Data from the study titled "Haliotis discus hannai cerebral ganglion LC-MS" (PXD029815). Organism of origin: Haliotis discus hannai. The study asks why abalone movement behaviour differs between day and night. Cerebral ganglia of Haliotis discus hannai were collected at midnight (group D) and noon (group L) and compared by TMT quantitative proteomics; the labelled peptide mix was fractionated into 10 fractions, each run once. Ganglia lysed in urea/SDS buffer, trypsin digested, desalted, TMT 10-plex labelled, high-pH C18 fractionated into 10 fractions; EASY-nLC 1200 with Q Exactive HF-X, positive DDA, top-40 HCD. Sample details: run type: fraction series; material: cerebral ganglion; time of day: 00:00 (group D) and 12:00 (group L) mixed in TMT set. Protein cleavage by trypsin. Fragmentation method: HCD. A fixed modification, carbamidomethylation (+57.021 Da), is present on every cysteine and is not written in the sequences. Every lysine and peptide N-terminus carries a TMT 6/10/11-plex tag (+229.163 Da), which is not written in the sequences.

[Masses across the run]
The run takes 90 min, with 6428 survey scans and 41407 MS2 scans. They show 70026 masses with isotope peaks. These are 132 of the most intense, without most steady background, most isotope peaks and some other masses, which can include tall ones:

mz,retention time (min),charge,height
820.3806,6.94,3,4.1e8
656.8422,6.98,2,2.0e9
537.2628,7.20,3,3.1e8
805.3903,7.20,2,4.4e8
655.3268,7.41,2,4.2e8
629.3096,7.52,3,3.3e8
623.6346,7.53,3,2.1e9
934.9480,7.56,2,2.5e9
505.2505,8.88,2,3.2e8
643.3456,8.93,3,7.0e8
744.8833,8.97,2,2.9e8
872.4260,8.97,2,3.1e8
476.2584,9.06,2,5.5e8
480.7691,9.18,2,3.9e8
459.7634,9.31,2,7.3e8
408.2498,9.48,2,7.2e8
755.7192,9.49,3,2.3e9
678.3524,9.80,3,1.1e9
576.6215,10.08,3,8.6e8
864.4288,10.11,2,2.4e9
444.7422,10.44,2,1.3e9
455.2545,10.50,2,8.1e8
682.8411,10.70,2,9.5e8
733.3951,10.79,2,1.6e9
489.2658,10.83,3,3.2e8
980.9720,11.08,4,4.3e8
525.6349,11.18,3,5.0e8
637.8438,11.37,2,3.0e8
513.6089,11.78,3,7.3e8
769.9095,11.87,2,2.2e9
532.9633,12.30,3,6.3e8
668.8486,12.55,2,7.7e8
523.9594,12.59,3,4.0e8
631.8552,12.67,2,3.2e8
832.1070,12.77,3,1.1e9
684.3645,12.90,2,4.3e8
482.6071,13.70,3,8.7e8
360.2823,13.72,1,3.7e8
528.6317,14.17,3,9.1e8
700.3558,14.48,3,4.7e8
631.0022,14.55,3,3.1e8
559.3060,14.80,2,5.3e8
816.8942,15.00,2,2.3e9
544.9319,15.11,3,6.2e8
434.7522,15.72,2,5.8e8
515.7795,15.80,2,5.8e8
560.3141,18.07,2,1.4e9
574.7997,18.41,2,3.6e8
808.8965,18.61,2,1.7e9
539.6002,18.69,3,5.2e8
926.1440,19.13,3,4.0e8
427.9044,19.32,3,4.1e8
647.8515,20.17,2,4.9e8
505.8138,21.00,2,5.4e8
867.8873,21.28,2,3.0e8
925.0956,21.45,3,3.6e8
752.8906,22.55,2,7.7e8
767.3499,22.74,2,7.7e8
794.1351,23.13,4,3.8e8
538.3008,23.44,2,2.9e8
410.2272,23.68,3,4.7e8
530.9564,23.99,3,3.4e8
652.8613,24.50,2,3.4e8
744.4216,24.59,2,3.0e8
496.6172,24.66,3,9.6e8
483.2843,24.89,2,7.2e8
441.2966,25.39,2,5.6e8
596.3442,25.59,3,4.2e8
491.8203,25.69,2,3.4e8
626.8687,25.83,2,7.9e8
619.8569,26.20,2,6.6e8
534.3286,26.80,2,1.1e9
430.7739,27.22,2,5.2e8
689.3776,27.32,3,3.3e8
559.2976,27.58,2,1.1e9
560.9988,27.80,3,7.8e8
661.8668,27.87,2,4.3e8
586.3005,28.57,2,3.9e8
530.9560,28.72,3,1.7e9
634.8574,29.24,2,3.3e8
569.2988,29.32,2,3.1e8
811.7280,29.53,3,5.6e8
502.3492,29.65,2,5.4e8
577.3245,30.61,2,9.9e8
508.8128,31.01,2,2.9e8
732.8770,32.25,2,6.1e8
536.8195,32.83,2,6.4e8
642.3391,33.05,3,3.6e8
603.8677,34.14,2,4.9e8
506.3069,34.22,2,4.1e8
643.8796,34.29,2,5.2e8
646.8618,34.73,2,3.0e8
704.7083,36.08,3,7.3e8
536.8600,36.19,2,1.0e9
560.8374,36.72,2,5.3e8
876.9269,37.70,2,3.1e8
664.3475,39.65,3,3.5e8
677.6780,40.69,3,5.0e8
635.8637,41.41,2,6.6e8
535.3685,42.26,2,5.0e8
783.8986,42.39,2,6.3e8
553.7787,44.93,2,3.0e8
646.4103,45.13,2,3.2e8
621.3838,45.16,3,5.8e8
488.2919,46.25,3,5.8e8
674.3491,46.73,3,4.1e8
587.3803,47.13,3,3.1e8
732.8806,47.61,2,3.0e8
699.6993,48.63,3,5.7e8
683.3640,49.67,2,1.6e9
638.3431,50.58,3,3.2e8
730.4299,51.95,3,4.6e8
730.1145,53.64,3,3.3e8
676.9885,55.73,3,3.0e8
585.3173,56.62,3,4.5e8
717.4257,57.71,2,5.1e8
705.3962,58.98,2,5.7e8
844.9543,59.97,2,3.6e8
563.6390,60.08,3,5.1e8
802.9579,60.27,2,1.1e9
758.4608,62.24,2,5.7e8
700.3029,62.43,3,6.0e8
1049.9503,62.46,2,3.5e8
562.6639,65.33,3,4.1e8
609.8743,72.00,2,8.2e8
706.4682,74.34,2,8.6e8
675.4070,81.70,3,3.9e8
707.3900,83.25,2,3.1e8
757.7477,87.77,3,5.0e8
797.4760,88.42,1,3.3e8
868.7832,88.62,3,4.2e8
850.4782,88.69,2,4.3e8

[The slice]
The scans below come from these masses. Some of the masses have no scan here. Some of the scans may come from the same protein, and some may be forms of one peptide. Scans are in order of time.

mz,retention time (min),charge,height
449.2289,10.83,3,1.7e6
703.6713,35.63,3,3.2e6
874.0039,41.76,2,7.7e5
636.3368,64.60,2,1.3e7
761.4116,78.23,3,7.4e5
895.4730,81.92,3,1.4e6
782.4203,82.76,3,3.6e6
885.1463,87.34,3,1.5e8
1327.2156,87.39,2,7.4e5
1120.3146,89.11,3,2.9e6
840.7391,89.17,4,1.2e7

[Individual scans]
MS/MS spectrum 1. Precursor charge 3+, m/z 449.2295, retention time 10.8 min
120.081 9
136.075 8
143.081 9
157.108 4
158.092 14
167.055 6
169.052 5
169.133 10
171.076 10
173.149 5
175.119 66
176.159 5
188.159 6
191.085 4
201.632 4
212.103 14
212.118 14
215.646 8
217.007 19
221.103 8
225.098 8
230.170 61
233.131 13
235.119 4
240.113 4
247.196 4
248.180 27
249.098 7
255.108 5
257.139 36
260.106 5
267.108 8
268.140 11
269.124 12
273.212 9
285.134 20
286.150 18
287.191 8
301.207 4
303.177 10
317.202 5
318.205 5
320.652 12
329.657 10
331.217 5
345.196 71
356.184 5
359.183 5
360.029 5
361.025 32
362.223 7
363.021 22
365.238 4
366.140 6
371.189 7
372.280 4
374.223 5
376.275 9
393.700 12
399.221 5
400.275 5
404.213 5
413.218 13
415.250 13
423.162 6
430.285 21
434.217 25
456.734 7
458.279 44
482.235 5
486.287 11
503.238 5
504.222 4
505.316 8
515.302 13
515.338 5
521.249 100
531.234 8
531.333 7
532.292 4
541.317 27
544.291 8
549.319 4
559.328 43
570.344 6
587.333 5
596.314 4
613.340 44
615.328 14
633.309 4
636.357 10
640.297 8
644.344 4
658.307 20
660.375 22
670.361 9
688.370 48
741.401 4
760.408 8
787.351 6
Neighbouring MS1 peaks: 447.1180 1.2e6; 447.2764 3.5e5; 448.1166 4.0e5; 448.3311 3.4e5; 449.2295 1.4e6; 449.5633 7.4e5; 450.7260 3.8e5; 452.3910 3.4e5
Candidate peptides:
1. DITEHSMQR - near certain
Protein: Acetylcholine binding protein 2 (B3SNJ8, Haliotis discus)
Ion assignments: 521.249 -> y4, 345.196 -> b1, 175.119 -> y1, 230.170 -> whole tag, 688.370 -> b4, 458.279 -> b2, 559.328 -> b3, 541.317 -> b3-H2O, 434.217 -> y3, 660.375 -> a4, 430.285 -> a2, 658.307 -> y5, 286.150 -> y2-NH3, 158.092 -> y1-NH3, 413.218 -> b5^2, 320.652 -> y5-H2O^2, 329.657 -> y5^2, 303.177 -> y2, 670.361 -> b4-H2O, 267.108 -> int(EH), 640.297 -> y5-H2O, 225.098 -> int(HS), 531.333 -> a3, 249.098 -> int(EH-H2O), 456.734 -> b6^2, 787.351 -> y6, 503.238 -> y4-H2O, 404.213 -> b5-H2O^2, 317.202 -> a1, 260.106 -> int(MQ), 157.108 -> y1-H2O, 504.222 -> y4-NH3

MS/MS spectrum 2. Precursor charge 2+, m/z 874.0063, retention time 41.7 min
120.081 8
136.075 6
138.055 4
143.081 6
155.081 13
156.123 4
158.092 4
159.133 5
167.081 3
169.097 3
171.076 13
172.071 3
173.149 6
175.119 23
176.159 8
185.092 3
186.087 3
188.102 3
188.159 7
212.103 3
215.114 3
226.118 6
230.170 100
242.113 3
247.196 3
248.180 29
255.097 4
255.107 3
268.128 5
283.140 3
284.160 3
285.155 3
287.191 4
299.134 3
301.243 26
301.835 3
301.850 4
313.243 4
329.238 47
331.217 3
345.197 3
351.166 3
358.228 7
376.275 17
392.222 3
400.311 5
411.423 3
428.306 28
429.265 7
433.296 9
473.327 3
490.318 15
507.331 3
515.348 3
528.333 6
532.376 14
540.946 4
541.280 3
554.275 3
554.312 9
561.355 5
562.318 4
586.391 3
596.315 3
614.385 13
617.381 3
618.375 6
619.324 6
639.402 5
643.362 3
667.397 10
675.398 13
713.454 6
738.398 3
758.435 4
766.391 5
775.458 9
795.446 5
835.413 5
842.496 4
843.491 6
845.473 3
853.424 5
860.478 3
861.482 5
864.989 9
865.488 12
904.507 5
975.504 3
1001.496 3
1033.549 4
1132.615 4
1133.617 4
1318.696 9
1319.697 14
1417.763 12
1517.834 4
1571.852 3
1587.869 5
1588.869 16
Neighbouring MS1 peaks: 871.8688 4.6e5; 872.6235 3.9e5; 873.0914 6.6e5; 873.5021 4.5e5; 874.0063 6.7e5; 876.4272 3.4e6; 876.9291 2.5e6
Candidate peptides:
1. VVWVEENEKR at M+1 - near certain
Protein: RNA helicase (PL10, A0AAU7PER0, Haliotis discus)
Ion assignments: 230.170 -> whole tag, 329.238 -> b1, 428.306 -> b2, 301.243 -> a1, 175.119 -> y1, 1319.697 -> y8 isotope, 532.376 -> y2, 614.385 -> b3, 1417.763 -> y9, 865.488 -> parent-NH3^2 isotope, 1318.696 -> y8, 864.989 -> parent-NH3^2, 775.458 -> y4, 713.454 -> b4, 904.507 -> y5, 400.311 -> a2, 1133.617 -> y7 isotope, 158.092 -> y1-NH3, 1033.549 -> y6, 1132.615 -> y7, 842.496 -> b5, 758.435 -> y4-NH3, 586.391 -> a3, 515.348 -> y2-NH3

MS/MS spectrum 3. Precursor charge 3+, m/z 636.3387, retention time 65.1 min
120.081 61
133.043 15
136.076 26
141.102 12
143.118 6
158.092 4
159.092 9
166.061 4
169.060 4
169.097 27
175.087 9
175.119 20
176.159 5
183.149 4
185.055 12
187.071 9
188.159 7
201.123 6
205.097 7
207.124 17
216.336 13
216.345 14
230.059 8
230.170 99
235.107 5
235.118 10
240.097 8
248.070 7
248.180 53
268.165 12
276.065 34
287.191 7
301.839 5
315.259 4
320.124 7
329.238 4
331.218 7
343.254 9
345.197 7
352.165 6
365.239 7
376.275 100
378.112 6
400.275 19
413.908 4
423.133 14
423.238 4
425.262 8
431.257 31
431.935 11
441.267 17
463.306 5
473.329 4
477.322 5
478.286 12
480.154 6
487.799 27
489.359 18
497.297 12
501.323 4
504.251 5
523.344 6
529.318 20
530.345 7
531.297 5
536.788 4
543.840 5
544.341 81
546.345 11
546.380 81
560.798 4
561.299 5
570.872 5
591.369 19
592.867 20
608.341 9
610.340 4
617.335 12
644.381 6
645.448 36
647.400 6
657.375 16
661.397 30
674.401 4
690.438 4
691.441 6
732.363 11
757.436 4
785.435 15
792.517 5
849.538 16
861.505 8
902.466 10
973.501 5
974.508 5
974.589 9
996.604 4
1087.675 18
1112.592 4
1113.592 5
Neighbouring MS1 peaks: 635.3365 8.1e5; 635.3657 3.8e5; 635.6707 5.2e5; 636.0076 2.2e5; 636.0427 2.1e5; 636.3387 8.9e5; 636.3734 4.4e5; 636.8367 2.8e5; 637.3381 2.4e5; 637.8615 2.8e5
Candidate peptides:
1. GLEQQFAGLDLNGASR at M+2 - very likely
Protein: RNA helicase (PL10, A0AAU7PER0, Haliotis discus)
Ion assignments: 230.170 -> whole tag, 120.081 -> imm. F, 175.119 -> y1, 529.318 -> b3, 400.275 -> b2, 657.375 -> b4, 785.435 -> b5, 617.335 -> y6, 732.363 -> y7, 902.466 -> y9, 287.191 -> b1, 504.251 -> y5, 974.508 -> y10 isotope, 973.501 -> y10, 158.092 -> y1-NH3, 757.436 -> a5, 501.323 -> a3

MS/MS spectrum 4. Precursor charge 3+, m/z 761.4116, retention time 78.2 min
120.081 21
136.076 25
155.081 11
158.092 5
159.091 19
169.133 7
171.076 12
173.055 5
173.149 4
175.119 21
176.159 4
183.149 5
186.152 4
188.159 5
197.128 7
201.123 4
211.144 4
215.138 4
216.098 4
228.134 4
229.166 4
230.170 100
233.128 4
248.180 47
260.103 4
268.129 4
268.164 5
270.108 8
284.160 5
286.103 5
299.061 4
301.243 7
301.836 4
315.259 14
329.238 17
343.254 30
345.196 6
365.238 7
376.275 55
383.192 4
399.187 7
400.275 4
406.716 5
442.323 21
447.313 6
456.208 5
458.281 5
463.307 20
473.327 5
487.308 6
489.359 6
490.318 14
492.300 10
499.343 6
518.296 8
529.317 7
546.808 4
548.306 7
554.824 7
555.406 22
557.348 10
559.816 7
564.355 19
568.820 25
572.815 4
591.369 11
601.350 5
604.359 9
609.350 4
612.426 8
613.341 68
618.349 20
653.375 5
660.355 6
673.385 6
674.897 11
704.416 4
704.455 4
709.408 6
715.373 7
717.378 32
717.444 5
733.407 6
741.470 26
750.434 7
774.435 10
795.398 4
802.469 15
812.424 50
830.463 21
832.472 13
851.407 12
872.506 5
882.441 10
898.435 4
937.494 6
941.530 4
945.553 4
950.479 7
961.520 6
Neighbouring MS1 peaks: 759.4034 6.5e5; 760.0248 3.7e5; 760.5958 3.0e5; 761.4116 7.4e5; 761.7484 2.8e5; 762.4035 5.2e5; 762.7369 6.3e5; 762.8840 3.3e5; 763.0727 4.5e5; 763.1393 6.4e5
Candidate peptides:
1. IGSWTYN[Deamidated]GNILDVQNK at M+1 - likely
2. IGSWTYNGN[Deamidated]ILDVQNK at M+1 - long shot
Protein: Acetylcholine binding protein 2 (B3SNJ8, Haliotis discus)
Ion assignments, assuming the first: 230.170 -> whole tag, 376.275 -> y1, 343.254 -> b1, 136.076 -> imm. Y, 159.091 -> imm. W, 490.318 -> y2, 315.259 -> a1, 832.472 -> y5, 774.435 -> b5, 673.385 -> b4, 937.494 -> b6, 487.308 -> b3, 717.444 -> y4, 601.350 -> y3-NH3, 945.553 -> y6, 400.275 -> b2

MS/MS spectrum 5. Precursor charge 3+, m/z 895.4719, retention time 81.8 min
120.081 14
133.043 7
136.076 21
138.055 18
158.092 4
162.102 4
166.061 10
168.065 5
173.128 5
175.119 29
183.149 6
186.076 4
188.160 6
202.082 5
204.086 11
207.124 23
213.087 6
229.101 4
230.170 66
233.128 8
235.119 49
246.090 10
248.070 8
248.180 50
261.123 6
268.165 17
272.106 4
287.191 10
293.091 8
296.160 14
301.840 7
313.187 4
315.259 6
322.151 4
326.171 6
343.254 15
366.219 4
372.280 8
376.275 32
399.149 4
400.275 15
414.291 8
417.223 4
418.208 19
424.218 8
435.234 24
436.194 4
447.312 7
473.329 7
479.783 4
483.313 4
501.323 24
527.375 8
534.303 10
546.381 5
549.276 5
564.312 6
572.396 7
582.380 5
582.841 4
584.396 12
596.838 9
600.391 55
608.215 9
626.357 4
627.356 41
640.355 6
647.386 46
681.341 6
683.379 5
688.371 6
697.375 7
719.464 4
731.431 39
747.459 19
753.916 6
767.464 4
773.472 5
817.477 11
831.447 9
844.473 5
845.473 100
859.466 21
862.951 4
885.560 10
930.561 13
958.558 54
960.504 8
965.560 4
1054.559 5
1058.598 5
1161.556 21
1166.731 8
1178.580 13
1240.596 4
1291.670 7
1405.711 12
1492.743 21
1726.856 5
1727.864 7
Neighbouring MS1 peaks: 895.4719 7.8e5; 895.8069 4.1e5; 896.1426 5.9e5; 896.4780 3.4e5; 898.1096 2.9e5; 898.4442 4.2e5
Candidate peptides:
1. GITVMNLPHSNIW[Dioxidation]TPDIVPYR - very likely
Protein: Acetylcholine binding protein 2 (B3SNJ8, Haliotis discus)
Ion assignments: 845.473 -> b6, 230.170 -> whole tag, 600.391 -> b4, 958.558 -> b7, 235.119 -> int(PH), 647.386 -> y5, 731.431 -> b5, 175.119 -> y1, 501.323 -> b3, 435.234 -> y3, 207.124 -> int(PH-CO), 859.466 -> y7, 1492.743 -> y12, 136.076 -> imm. Y, 1161.556 -> y9-NH3, 418.208 -> y3-NH3, 400.275 -> b2, 930.561 -> a7, 1178.580 -> y9, 1405.711 -> y11, 817.477 -> a6, 287.191 -> b1, 246.090 -> int(MN), 534.303 -> y4, 596.838 -> b9^2, 233.128 -> int(PY-CO), 372.280 -> a2, 960.504 -> y8, 572.396 -> a4, 697.375 -> b11^2, 1727.864 -> y14 isotope, 1291.670 -> y10, 473.329 -> a3, 688.371 -> b11-H2O^2, 640.355 -> b10^2, 261.123 -> int(PY), 753.916 -> b12^2, 213.087 -> int(PD), 326.171 -> int(PDI), 549.276 -> int(PHSNI), 1726.856 -> y14, 582.380 -> b4-H2O, 202.082 -> int(SN), 158.092 -> y1-NH3, 483.313 -> b3-H2O, 436.194 -> int(PHSN), 322.151 -> int(PHS), 862.951 -> b13^2, 417.223 -> y3-H2O

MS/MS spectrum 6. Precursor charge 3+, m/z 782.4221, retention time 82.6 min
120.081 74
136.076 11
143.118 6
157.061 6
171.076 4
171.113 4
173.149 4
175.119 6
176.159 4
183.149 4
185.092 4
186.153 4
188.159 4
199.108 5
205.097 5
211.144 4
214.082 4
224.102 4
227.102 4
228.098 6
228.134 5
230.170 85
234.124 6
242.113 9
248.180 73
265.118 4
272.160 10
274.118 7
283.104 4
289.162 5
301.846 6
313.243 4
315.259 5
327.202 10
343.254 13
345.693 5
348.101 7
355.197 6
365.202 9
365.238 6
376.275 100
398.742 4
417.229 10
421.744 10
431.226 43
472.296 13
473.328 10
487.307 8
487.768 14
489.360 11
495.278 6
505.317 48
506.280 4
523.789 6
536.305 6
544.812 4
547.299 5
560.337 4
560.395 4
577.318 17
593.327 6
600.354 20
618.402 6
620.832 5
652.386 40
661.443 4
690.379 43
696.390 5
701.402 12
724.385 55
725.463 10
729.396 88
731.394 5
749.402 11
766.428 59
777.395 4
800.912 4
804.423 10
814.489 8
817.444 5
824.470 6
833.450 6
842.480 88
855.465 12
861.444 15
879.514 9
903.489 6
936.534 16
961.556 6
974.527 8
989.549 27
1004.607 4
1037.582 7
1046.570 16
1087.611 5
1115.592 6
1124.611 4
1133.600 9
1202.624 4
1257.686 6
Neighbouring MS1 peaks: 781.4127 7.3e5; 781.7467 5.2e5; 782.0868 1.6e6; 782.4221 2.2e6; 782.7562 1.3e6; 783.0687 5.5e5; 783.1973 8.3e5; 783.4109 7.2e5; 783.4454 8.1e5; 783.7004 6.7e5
Candidate peptides:
1. LEQELFGSSSTGINFEK at M+1 - near certain
Protein: RNA helicase (PL10, A0AAU7PER0, Haliotis discus)
Ion assignments: 376.275 -> y1, 729.396 -> b4, 842.480 -> b5, 230.170 -> whole tag, 120.081 -> imm. F, 766.428 -> y4, 505.317 -> y2, 652.386 -> y3, 989.549 -> b6, 600.354 -> b3, 1046.570 -> b7, 936.534 -> y6, 343.254 -> b1, 472.296 -> b2, 701.402 -> a4, 749.402 -> y4-NH3, 272.160 -> int(TGI), 1133.600 -> b8, 879.514 -> y5, 487.307 -> y2-H2O, 814.489 -> a5, 1037.582 -> y7, 143.118 -> int(GI-CO), 824.470 -> b5-H2O, 1115.592 -> b8-H2O, 961.556 -> a6, 205.097 -> int(FG), 228.134 -> int(IN), 315.259 -> a1, 1124.611 -> y8, 1202.624 -> b9-H2O, 171.113 -> int(GI)

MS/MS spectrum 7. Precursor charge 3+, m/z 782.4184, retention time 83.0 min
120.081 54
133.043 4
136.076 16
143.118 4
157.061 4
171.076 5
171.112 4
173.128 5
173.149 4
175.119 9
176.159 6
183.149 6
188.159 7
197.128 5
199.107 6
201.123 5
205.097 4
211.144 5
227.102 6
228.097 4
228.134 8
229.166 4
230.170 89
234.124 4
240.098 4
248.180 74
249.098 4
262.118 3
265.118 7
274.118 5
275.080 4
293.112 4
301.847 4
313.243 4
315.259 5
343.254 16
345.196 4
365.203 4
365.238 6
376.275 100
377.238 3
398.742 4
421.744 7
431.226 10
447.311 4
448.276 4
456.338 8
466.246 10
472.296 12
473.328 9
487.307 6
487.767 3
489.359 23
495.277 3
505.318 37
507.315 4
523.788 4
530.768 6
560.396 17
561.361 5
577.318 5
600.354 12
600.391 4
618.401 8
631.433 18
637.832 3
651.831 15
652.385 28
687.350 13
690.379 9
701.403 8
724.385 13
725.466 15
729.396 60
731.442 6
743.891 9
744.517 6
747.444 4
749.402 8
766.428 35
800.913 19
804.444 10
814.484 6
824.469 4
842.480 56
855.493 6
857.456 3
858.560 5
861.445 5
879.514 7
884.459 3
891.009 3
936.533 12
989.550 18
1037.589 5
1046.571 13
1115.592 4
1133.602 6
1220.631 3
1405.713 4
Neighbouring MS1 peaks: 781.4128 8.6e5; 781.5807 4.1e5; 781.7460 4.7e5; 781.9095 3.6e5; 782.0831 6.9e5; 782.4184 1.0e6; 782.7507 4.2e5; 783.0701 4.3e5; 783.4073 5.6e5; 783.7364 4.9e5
Candidate peptides:
1. LEQELFGSSSTGINFEK at M+1 - near certain
Protein: RNA helicase (PL10, A0AAU7PER0, Haliotis discus)
Ion assignments: 376.275 -> y1, 230.170 -> whole tag, 729.396 -> b4, 842.480 -> b5, 120.081 -> imm. F, 505.318 -> y2, 766.428 -> y4, 652.385 -> y3, 989.550 -> b6, 343.254 -> b1, 1046.571 -> b7, 600.354 -> b3, 936.533 -> y6, 472.296 -> b2, 701.403 -> a4, 749.402 -> y4-NH3, 228.134 -> int(IN), 879.514 -> y5, 814.484 -> a5, 487.307 -> y2-H2O, 1133.602 -> b8, 315.259 -> a1, 1037.589 -> y7, 205.097 -> int(FG), 234.124 -> int(NF-CO), 1115.592 -> b8-H2O, 143.118 -> int(GI-CO), 824.469 -> b5-H2O, 171.112 -> int(GI), 1220.631 -> b9, 262.118 -> int(NF)

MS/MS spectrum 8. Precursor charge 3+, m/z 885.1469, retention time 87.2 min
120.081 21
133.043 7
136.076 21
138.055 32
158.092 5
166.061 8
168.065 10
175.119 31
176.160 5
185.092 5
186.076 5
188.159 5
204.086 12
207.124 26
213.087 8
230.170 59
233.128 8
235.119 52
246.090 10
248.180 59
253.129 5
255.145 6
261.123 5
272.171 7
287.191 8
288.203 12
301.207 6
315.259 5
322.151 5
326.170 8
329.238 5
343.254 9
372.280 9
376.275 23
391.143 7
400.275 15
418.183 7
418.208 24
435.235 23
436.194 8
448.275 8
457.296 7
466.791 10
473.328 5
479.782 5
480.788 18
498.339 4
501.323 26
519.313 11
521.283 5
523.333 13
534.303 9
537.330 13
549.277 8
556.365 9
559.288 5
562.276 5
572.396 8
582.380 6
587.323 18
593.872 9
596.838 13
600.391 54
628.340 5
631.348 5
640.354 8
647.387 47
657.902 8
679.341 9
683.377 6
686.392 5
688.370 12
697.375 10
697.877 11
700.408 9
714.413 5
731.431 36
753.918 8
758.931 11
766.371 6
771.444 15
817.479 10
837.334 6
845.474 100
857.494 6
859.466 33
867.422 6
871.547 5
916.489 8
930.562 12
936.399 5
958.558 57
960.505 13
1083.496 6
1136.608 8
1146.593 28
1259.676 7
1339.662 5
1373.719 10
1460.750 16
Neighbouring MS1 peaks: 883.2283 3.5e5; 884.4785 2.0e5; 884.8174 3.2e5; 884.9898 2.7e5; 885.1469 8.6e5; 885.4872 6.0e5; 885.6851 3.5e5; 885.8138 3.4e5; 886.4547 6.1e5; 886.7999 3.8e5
Candidate peptides:
1. GITVMNLPHSNIWTPDIVPYR at M+1 - near certain
Protein: Acetylcholine binding protein 2 (B3SNJ8, Haliotis discus)
Ion assignments: 845.474 -> b6, 230.170 -> whole tag, 958.558 -> b7, 600.391 -> b4, 235.119 -> int(PH), 647.387 -> y5, 731.431 -> b5, 859.466 -> y7, 175.119 -> y1, 1146.593 -> y9, 207.124 -> int(PH-CO), 501.323 -> b3, 418.208 -> y3-NH3, 435.235 -> y3, 136.076 -> imm. Y, 1460.750 -> y12, 400.275 -> b2, 596.838 -> b9^2, 960.505 -> y8, 930.562 -> a7, 688.370 -> b11-H2O^2, 697.877 -> b11^2 isotope, 697.375 -> b11^2, 817.479 -> a6, 1373.719 -> y11, 246.090 -> int(MN), 372.280 -> a2, 534.303 -> y4, 287.191 -> b1, 753.918 -> b12^2, 326.170 -> int(PDI), 572.396 -> a4, 213.087 -> int(PD), 640.354 -> b10^2, 436.194 -> int(PHSN), 233.128 -> int(PY-CO), 549.277 -> int(PHSNI), 1259.676 -> y10, 582.380 -> b4-H2O, 322.151 -> int(PHS), 185.092 -> int(PD-CO), 473.328 -> a3, 631.348 -> b10-H2O^2, 158.092 -> y1-NH3, 261.123 -> int(PY)

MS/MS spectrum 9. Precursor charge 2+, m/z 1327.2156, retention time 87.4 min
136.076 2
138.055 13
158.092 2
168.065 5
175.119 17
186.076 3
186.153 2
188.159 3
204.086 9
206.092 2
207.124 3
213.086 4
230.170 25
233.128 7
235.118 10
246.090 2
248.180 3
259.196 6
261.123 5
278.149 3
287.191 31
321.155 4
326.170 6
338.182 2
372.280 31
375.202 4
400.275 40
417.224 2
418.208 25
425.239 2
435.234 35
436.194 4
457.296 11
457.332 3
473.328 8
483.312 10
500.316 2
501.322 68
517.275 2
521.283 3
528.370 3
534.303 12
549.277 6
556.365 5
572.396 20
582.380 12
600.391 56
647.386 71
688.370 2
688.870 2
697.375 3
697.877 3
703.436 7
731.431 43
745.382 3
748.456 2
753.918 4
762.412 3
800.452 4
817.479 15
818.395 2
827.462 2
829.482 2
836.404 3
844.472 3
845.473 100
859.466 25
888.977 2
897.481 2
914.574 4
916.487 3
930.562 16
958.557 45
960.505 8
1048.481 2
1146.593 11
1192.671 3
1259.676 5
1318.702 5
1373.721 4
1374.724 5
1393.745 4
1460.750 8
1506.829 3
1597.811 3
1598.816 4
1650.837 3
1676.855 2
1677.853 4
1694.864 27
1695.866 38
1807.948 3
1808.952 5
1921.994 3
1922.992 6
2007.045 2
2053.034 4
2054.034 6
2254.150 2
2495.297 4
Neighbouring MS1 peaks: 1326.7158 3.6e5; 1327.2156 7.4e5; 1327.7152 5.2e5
Candidate peptides:
1. GITVMNLPHSNIWTPDIVPYR at M+1 - near certain
Protein: Acetylcholine binding protein 2 (B3SNJ8, Haliotis discus)
Ion assignments: 845.473 -> b6, 647.386 -> y5, 501.322 -> b3, 600.391 -> b4, 958.557 -> b7, 731.431 -> b5, 400.275 -> b2, 1695.866 -> y14 isotope, 435.234 -> y3, 287.191 -> b1, 372.280 -> a2, 1694.864 -> y14, 859.466 -> y7, 230.170 -> whole tag, 418.208 -> y3-NH3, 572.396 -> a4, 175.119 -> y1, 930.562 -> a7, 817.479 -> a6, 582.380 -> b4-H2O, 534.303 -> y4, 1146.593 -> y9, 235.118 -> int(PH), 483.312 -> b3-H2O, 473.328 -> a3, 960.505 -> y8, 1460.750 -> y12, 233.128 -> int(PY-CO), 703.436 -> a5, 549.277 -> int(PHSNI), 259.196 -> a1, 2054.034 -> y17 isotope, 1922.992 -> y16 isotope, 326.170 -> int(PDI), 261.123 -> int(PY), 1259.676 -> y10, 1374.724 -> y11 isotope, 1808.952 -> y15 isotope, 1373.721 -> y11, 321.155 -> y2-NH3, 1598.816 -> y13 isotope, 436.194 -> int(PHSN), 1677.853 -> y14-H2O isotope, 1393.745 -> b11, 2053.034 -> y17, 213.086 -> int(PD), 753.918 -> b12^2, 1921.994 -> y16, 697.877 -> b11^2 isotope, 1807.948 -> y15, 1597.811 -> y13, 745.382 -> y6-NH3, 697.375 -> b11^2, 207.124 -> int(PH-CO), 762.412 -> y6, 1506.829 -> b12, 1192.671 -> b9, 688.870 -> b11-H2O^2 isotope, 136.076 -> imm. Y, 246.090 -> int(MN), 425.239 -> int(PDIV), 417.224 -> y3-H2O, 1676.855 -> y14-H2O, 897.481 -> b14^2, 158.092 -> y1-NH3, 827.462 -> b6-H2O, 517.275 -> y4-NH3, 338.182 -> y2, 688.370 -> b11-H2O^2

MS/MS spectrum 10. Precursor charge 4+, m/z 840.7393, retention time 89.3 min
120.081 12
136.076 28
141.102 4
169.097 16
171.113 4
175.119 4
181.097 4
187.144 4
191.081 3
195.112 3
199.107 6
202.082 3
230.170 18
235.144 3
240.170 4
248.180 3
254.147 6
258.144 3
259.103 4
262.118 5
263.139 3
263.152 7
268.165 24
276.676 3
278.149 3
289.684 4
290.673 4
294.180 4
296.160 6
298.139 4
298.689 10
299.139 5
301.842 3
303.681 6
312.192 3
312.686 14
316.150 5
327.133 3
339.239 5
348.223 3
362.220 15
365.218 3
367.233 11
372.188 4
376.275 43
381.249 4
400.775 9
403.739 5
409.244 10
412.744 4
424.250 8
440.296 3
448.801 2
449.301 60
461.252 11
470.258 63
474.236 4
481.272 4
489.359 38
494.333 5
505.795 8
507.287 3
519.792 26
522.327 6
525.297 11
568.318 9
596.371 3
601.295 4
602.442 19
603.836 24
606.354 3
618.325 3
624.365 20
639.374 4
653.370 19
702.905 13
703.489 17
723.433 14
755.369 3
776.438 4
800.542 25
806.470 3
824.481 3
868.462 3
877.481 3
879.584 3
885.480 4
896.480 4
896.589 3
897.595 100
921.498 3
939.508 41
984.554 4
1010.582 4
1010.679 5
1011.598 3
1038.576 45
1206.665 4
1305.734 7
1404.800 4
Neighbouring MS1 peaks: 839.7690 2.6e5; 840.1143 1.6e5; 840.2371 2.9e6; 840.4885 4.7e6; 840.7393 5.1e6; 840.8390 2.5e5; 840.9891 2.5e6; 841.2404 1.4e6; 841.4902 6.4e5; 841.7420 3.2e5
Candidate peptides:
1. GHTVVTDVPAVVFNSGLVYYIPPTIIK at M+2 - near certain
Protein: Acetylcholine binding protein 2 (B3SNJ8, Haliotis discus)
Ion assignments: 897.595 -> y6, 470.258 -> b7^2, 449.301 -> y6^2, 1038.576 -> b8, 376.275 -> y1, 939.508 -> b7, 489.359 -> y2, 136.076 -> imm. Y, 519.792 -> b8^2, 800.542 -> y5, 603.836 -> b10^2, 268.165 -> int(VPA), 624.365 -> b4, 653.370 -> b11^2, 602.442 -> y3, 230.170 -> whole tag, 703.489 -> y4, 169.097 -> int(PA), 362.220 -> b5^2, 312.686 -> b4^2, 723.433 -> b5, 702.905 -> b12^2, 120.081 -> imm. F, 525.297 -> b3, 461.252 -> b7-H2O^2, 367.233 -> int(VPAV), 409.244 -> int(IPPT), 568.318 -> b9^2, 400.775 -> y5^2, 424.250 -> b2, 263.152 -> b3^2, 1305.734 -> b11, 303.681 -> b4-H2O^2, 522.327 -> int(PPTII), 254.147 -> b3-H2O^2, 199.107 -> int(PT), 296.160 -> int(PPT), 403.739 -> b6-H2O^2, 1010.679 -> y7, 316.150 -> int(VTD), 299.139 -> int(YY-CO), 262.118 -> int(FN), 294.180 -> int(PTI-H2O), 1404.800 -> b12, 412.744 -> b6^2, 1206.665 -> b10, 298.139 -> int(VTD-H2O), 181.097 -> int(PT-H2O), 141.102 -> int(PA-CO), 1010.582 -> a8, 896.480 -> b16-H2O^2, 171.113 -> int(AV), 259.103 -> int(NSG), 776.438 -> b13^2, 372.188 -> int(NSGL), 258.144 -> int(SGL), 921.498 -> b7-H2O, 507.287 -> b3-H2O, 868.462 -> b15-NH3^2, 202.082 -> int(NS), 879.584 -> y6-H2O, 263.139 -> int(VY), 312.192 -> int(PTI), 327.133 -> int(YY), 824.481 -> b6, 440.296 -> y6-H2O^2, 195.112 -> int(PP), 606.354 -> b4-H2O, 806.470 -> b6-H2O, 235.144 -> int(VY-CO), 596.371 -> a4, 278.149 -> int(PPT-H2O)

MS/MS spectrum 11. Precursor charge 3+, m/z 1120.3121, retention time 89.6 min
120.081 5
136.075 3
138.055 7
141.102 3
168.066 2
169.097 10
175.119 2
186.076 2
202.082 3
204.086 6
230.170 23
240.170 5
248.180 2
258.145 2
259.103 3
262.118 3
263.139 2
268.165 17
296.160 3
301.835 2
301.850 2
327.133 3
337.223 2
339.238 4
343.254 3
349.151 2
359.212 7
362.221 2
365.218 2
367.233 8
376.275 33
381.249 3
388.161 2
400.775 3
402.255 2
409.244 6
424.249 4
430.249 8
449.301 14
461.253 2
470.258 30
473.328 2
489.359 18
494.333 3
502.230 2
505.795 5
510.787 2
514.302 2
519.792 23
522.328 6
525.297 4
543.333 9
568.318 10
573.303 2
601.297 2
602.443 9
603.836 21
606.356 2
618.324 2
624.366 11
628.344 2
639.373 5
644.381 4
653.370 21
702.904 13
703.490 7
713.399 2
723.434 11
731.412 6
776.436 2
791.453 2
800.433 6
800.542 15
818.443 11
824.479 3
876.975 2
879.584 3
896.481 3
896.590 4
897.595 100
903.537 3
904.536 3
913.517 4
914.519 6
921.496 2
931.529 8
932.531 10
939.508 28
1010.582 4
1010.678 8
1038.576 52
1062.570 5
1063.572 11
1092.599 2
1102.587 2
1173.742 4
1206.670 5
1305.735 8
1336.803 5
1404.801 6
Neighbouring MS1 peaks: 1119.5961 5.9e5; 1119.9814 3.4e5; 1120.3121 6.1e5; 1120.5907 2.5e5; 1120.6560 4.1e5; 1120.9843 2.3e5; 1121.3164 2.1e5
Candidate peptides:
1. GHTVVTDVPAVVFNSGLVYYIPPTIIK at M+1 - near certain
Protein: Acetylcholine binding protein 2 (B3SNJ8, Haliotis discus)
Ion assignments: 897.595 -> y6, 1038.576 -> b8, 376.275 -> y1, 470.258 -> b7^2, 939.508 -> b7, 519.792 -> b8^2, 230.170 -> whole tag, 603.836 -> b10^2, 653.370 -> b11^2, 489.359 -> y2, 268.165 -> int(VPA), 800.542 -> y5, 449.301 -> y6^2, 702.904 -> b12^2, 723.434 -> b5, 624.366 -> b4, 169.097 -> int(PA), 568.318 -> b9^2, 602.443 -> y3, 1010.678 -> y7, 1305.735 -> b11, 367.233 -> int(VPAV), 703.490 -> y4, 1404.801 -> b12, 409.244 -> int(IPPT), 522.328 -> int(PPTII), 120.081 -> imm. F, 1206.670 -> b10, 1336.803 -> y9, 525.297 -> b3, 424.249 -> b2, 1173.742 -> y8, 1010.582 -> a8, 259.103 -> int(NSG), 879.584 -> y6-H2O, 824.479 -> b6, 896.481 -> b16-H2O^2, 202.082 -> int(NS), 296.160 -> int(PPT), 262.118 -> int(FN), 400.775 -> y5^2, 136.075 -> imm. Y, 327.133 -> int(YY), 141.102 -> int(PA-CO), 362.221 -> b5^2, 921.496 -> b7-H2O, 514.302 -> int(PAVVF), 628.344 -> int(PAVVFN), 876.975 -> b15^2, 461.253 -> b7-H2O^2, 263.139 -> int(VY), 349.151 -> int(FNS), 510.787 -> b8-H2O^2, 258.145 -> int(SGL), 776.436 -> b13^2, 606.356 -> b4-H2O

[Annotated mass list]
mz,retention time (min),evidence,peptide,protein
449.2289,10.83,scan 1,DITEHSMQR,Acetylcholine binding protein 2 (B3SNJ8)
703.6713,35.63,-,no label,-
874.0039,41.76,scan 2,VVWVEENEKR at M+1,PL10
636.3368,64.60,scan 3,GLEQQFAGLDLNGASR at M+2,PL10
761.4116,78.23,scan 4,IGSWTYN[Deamidated]GNILDVQNK at M+1 (uncertain),Acetylcholine binding protein 2 (B3SNJ8)
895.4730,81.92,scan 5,GITVMNLPHSNIW[Dioxidation]TPDIVPYR,Acetylcholine binding protein 2 (B3SNJ8)
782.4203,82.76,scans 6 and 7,LEQELFGSSSTGINFEK at M+1,PL10
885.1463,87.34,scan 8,GITVMNLPHSNIWTPDIVPYR at M+1,Acetylcholine binding protein 2 (B3SNJ8)
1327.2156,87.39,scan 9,GITVMNLPHSNIWTPDIVPYR at M+1,Acetylcholine binding protein 2 (B3SNJ8)
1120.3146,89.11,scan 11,GHTVVTDVPAVVFNSGLVYYIPPTIIK at M+1,Acetylcholine binding protein 2 (B3SNJ8)
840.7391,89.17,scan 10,GHTVVTDVPAVVFNSGLVYYIPPTIIK at M+2,Acetylcholine binding protein 2 (B3SNJ8)

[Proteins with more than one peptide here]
- Scans 1, 4, 5, 8, 9, 10 and 11: 4 peptides of Acetylcholine binding protein 2 (B3SNJ8, Haliotis discus). These scans cover residues 99-146, 166-181 and 197-205 of its 240 residues.
- Scans 2, 3, 6 and 7: 3 peptides of RNA helicase (PL10, A0AAU7PER0, Haliotis discus). These scans cover residues 12-27, 244-260 and 515-524 of its 749 residues.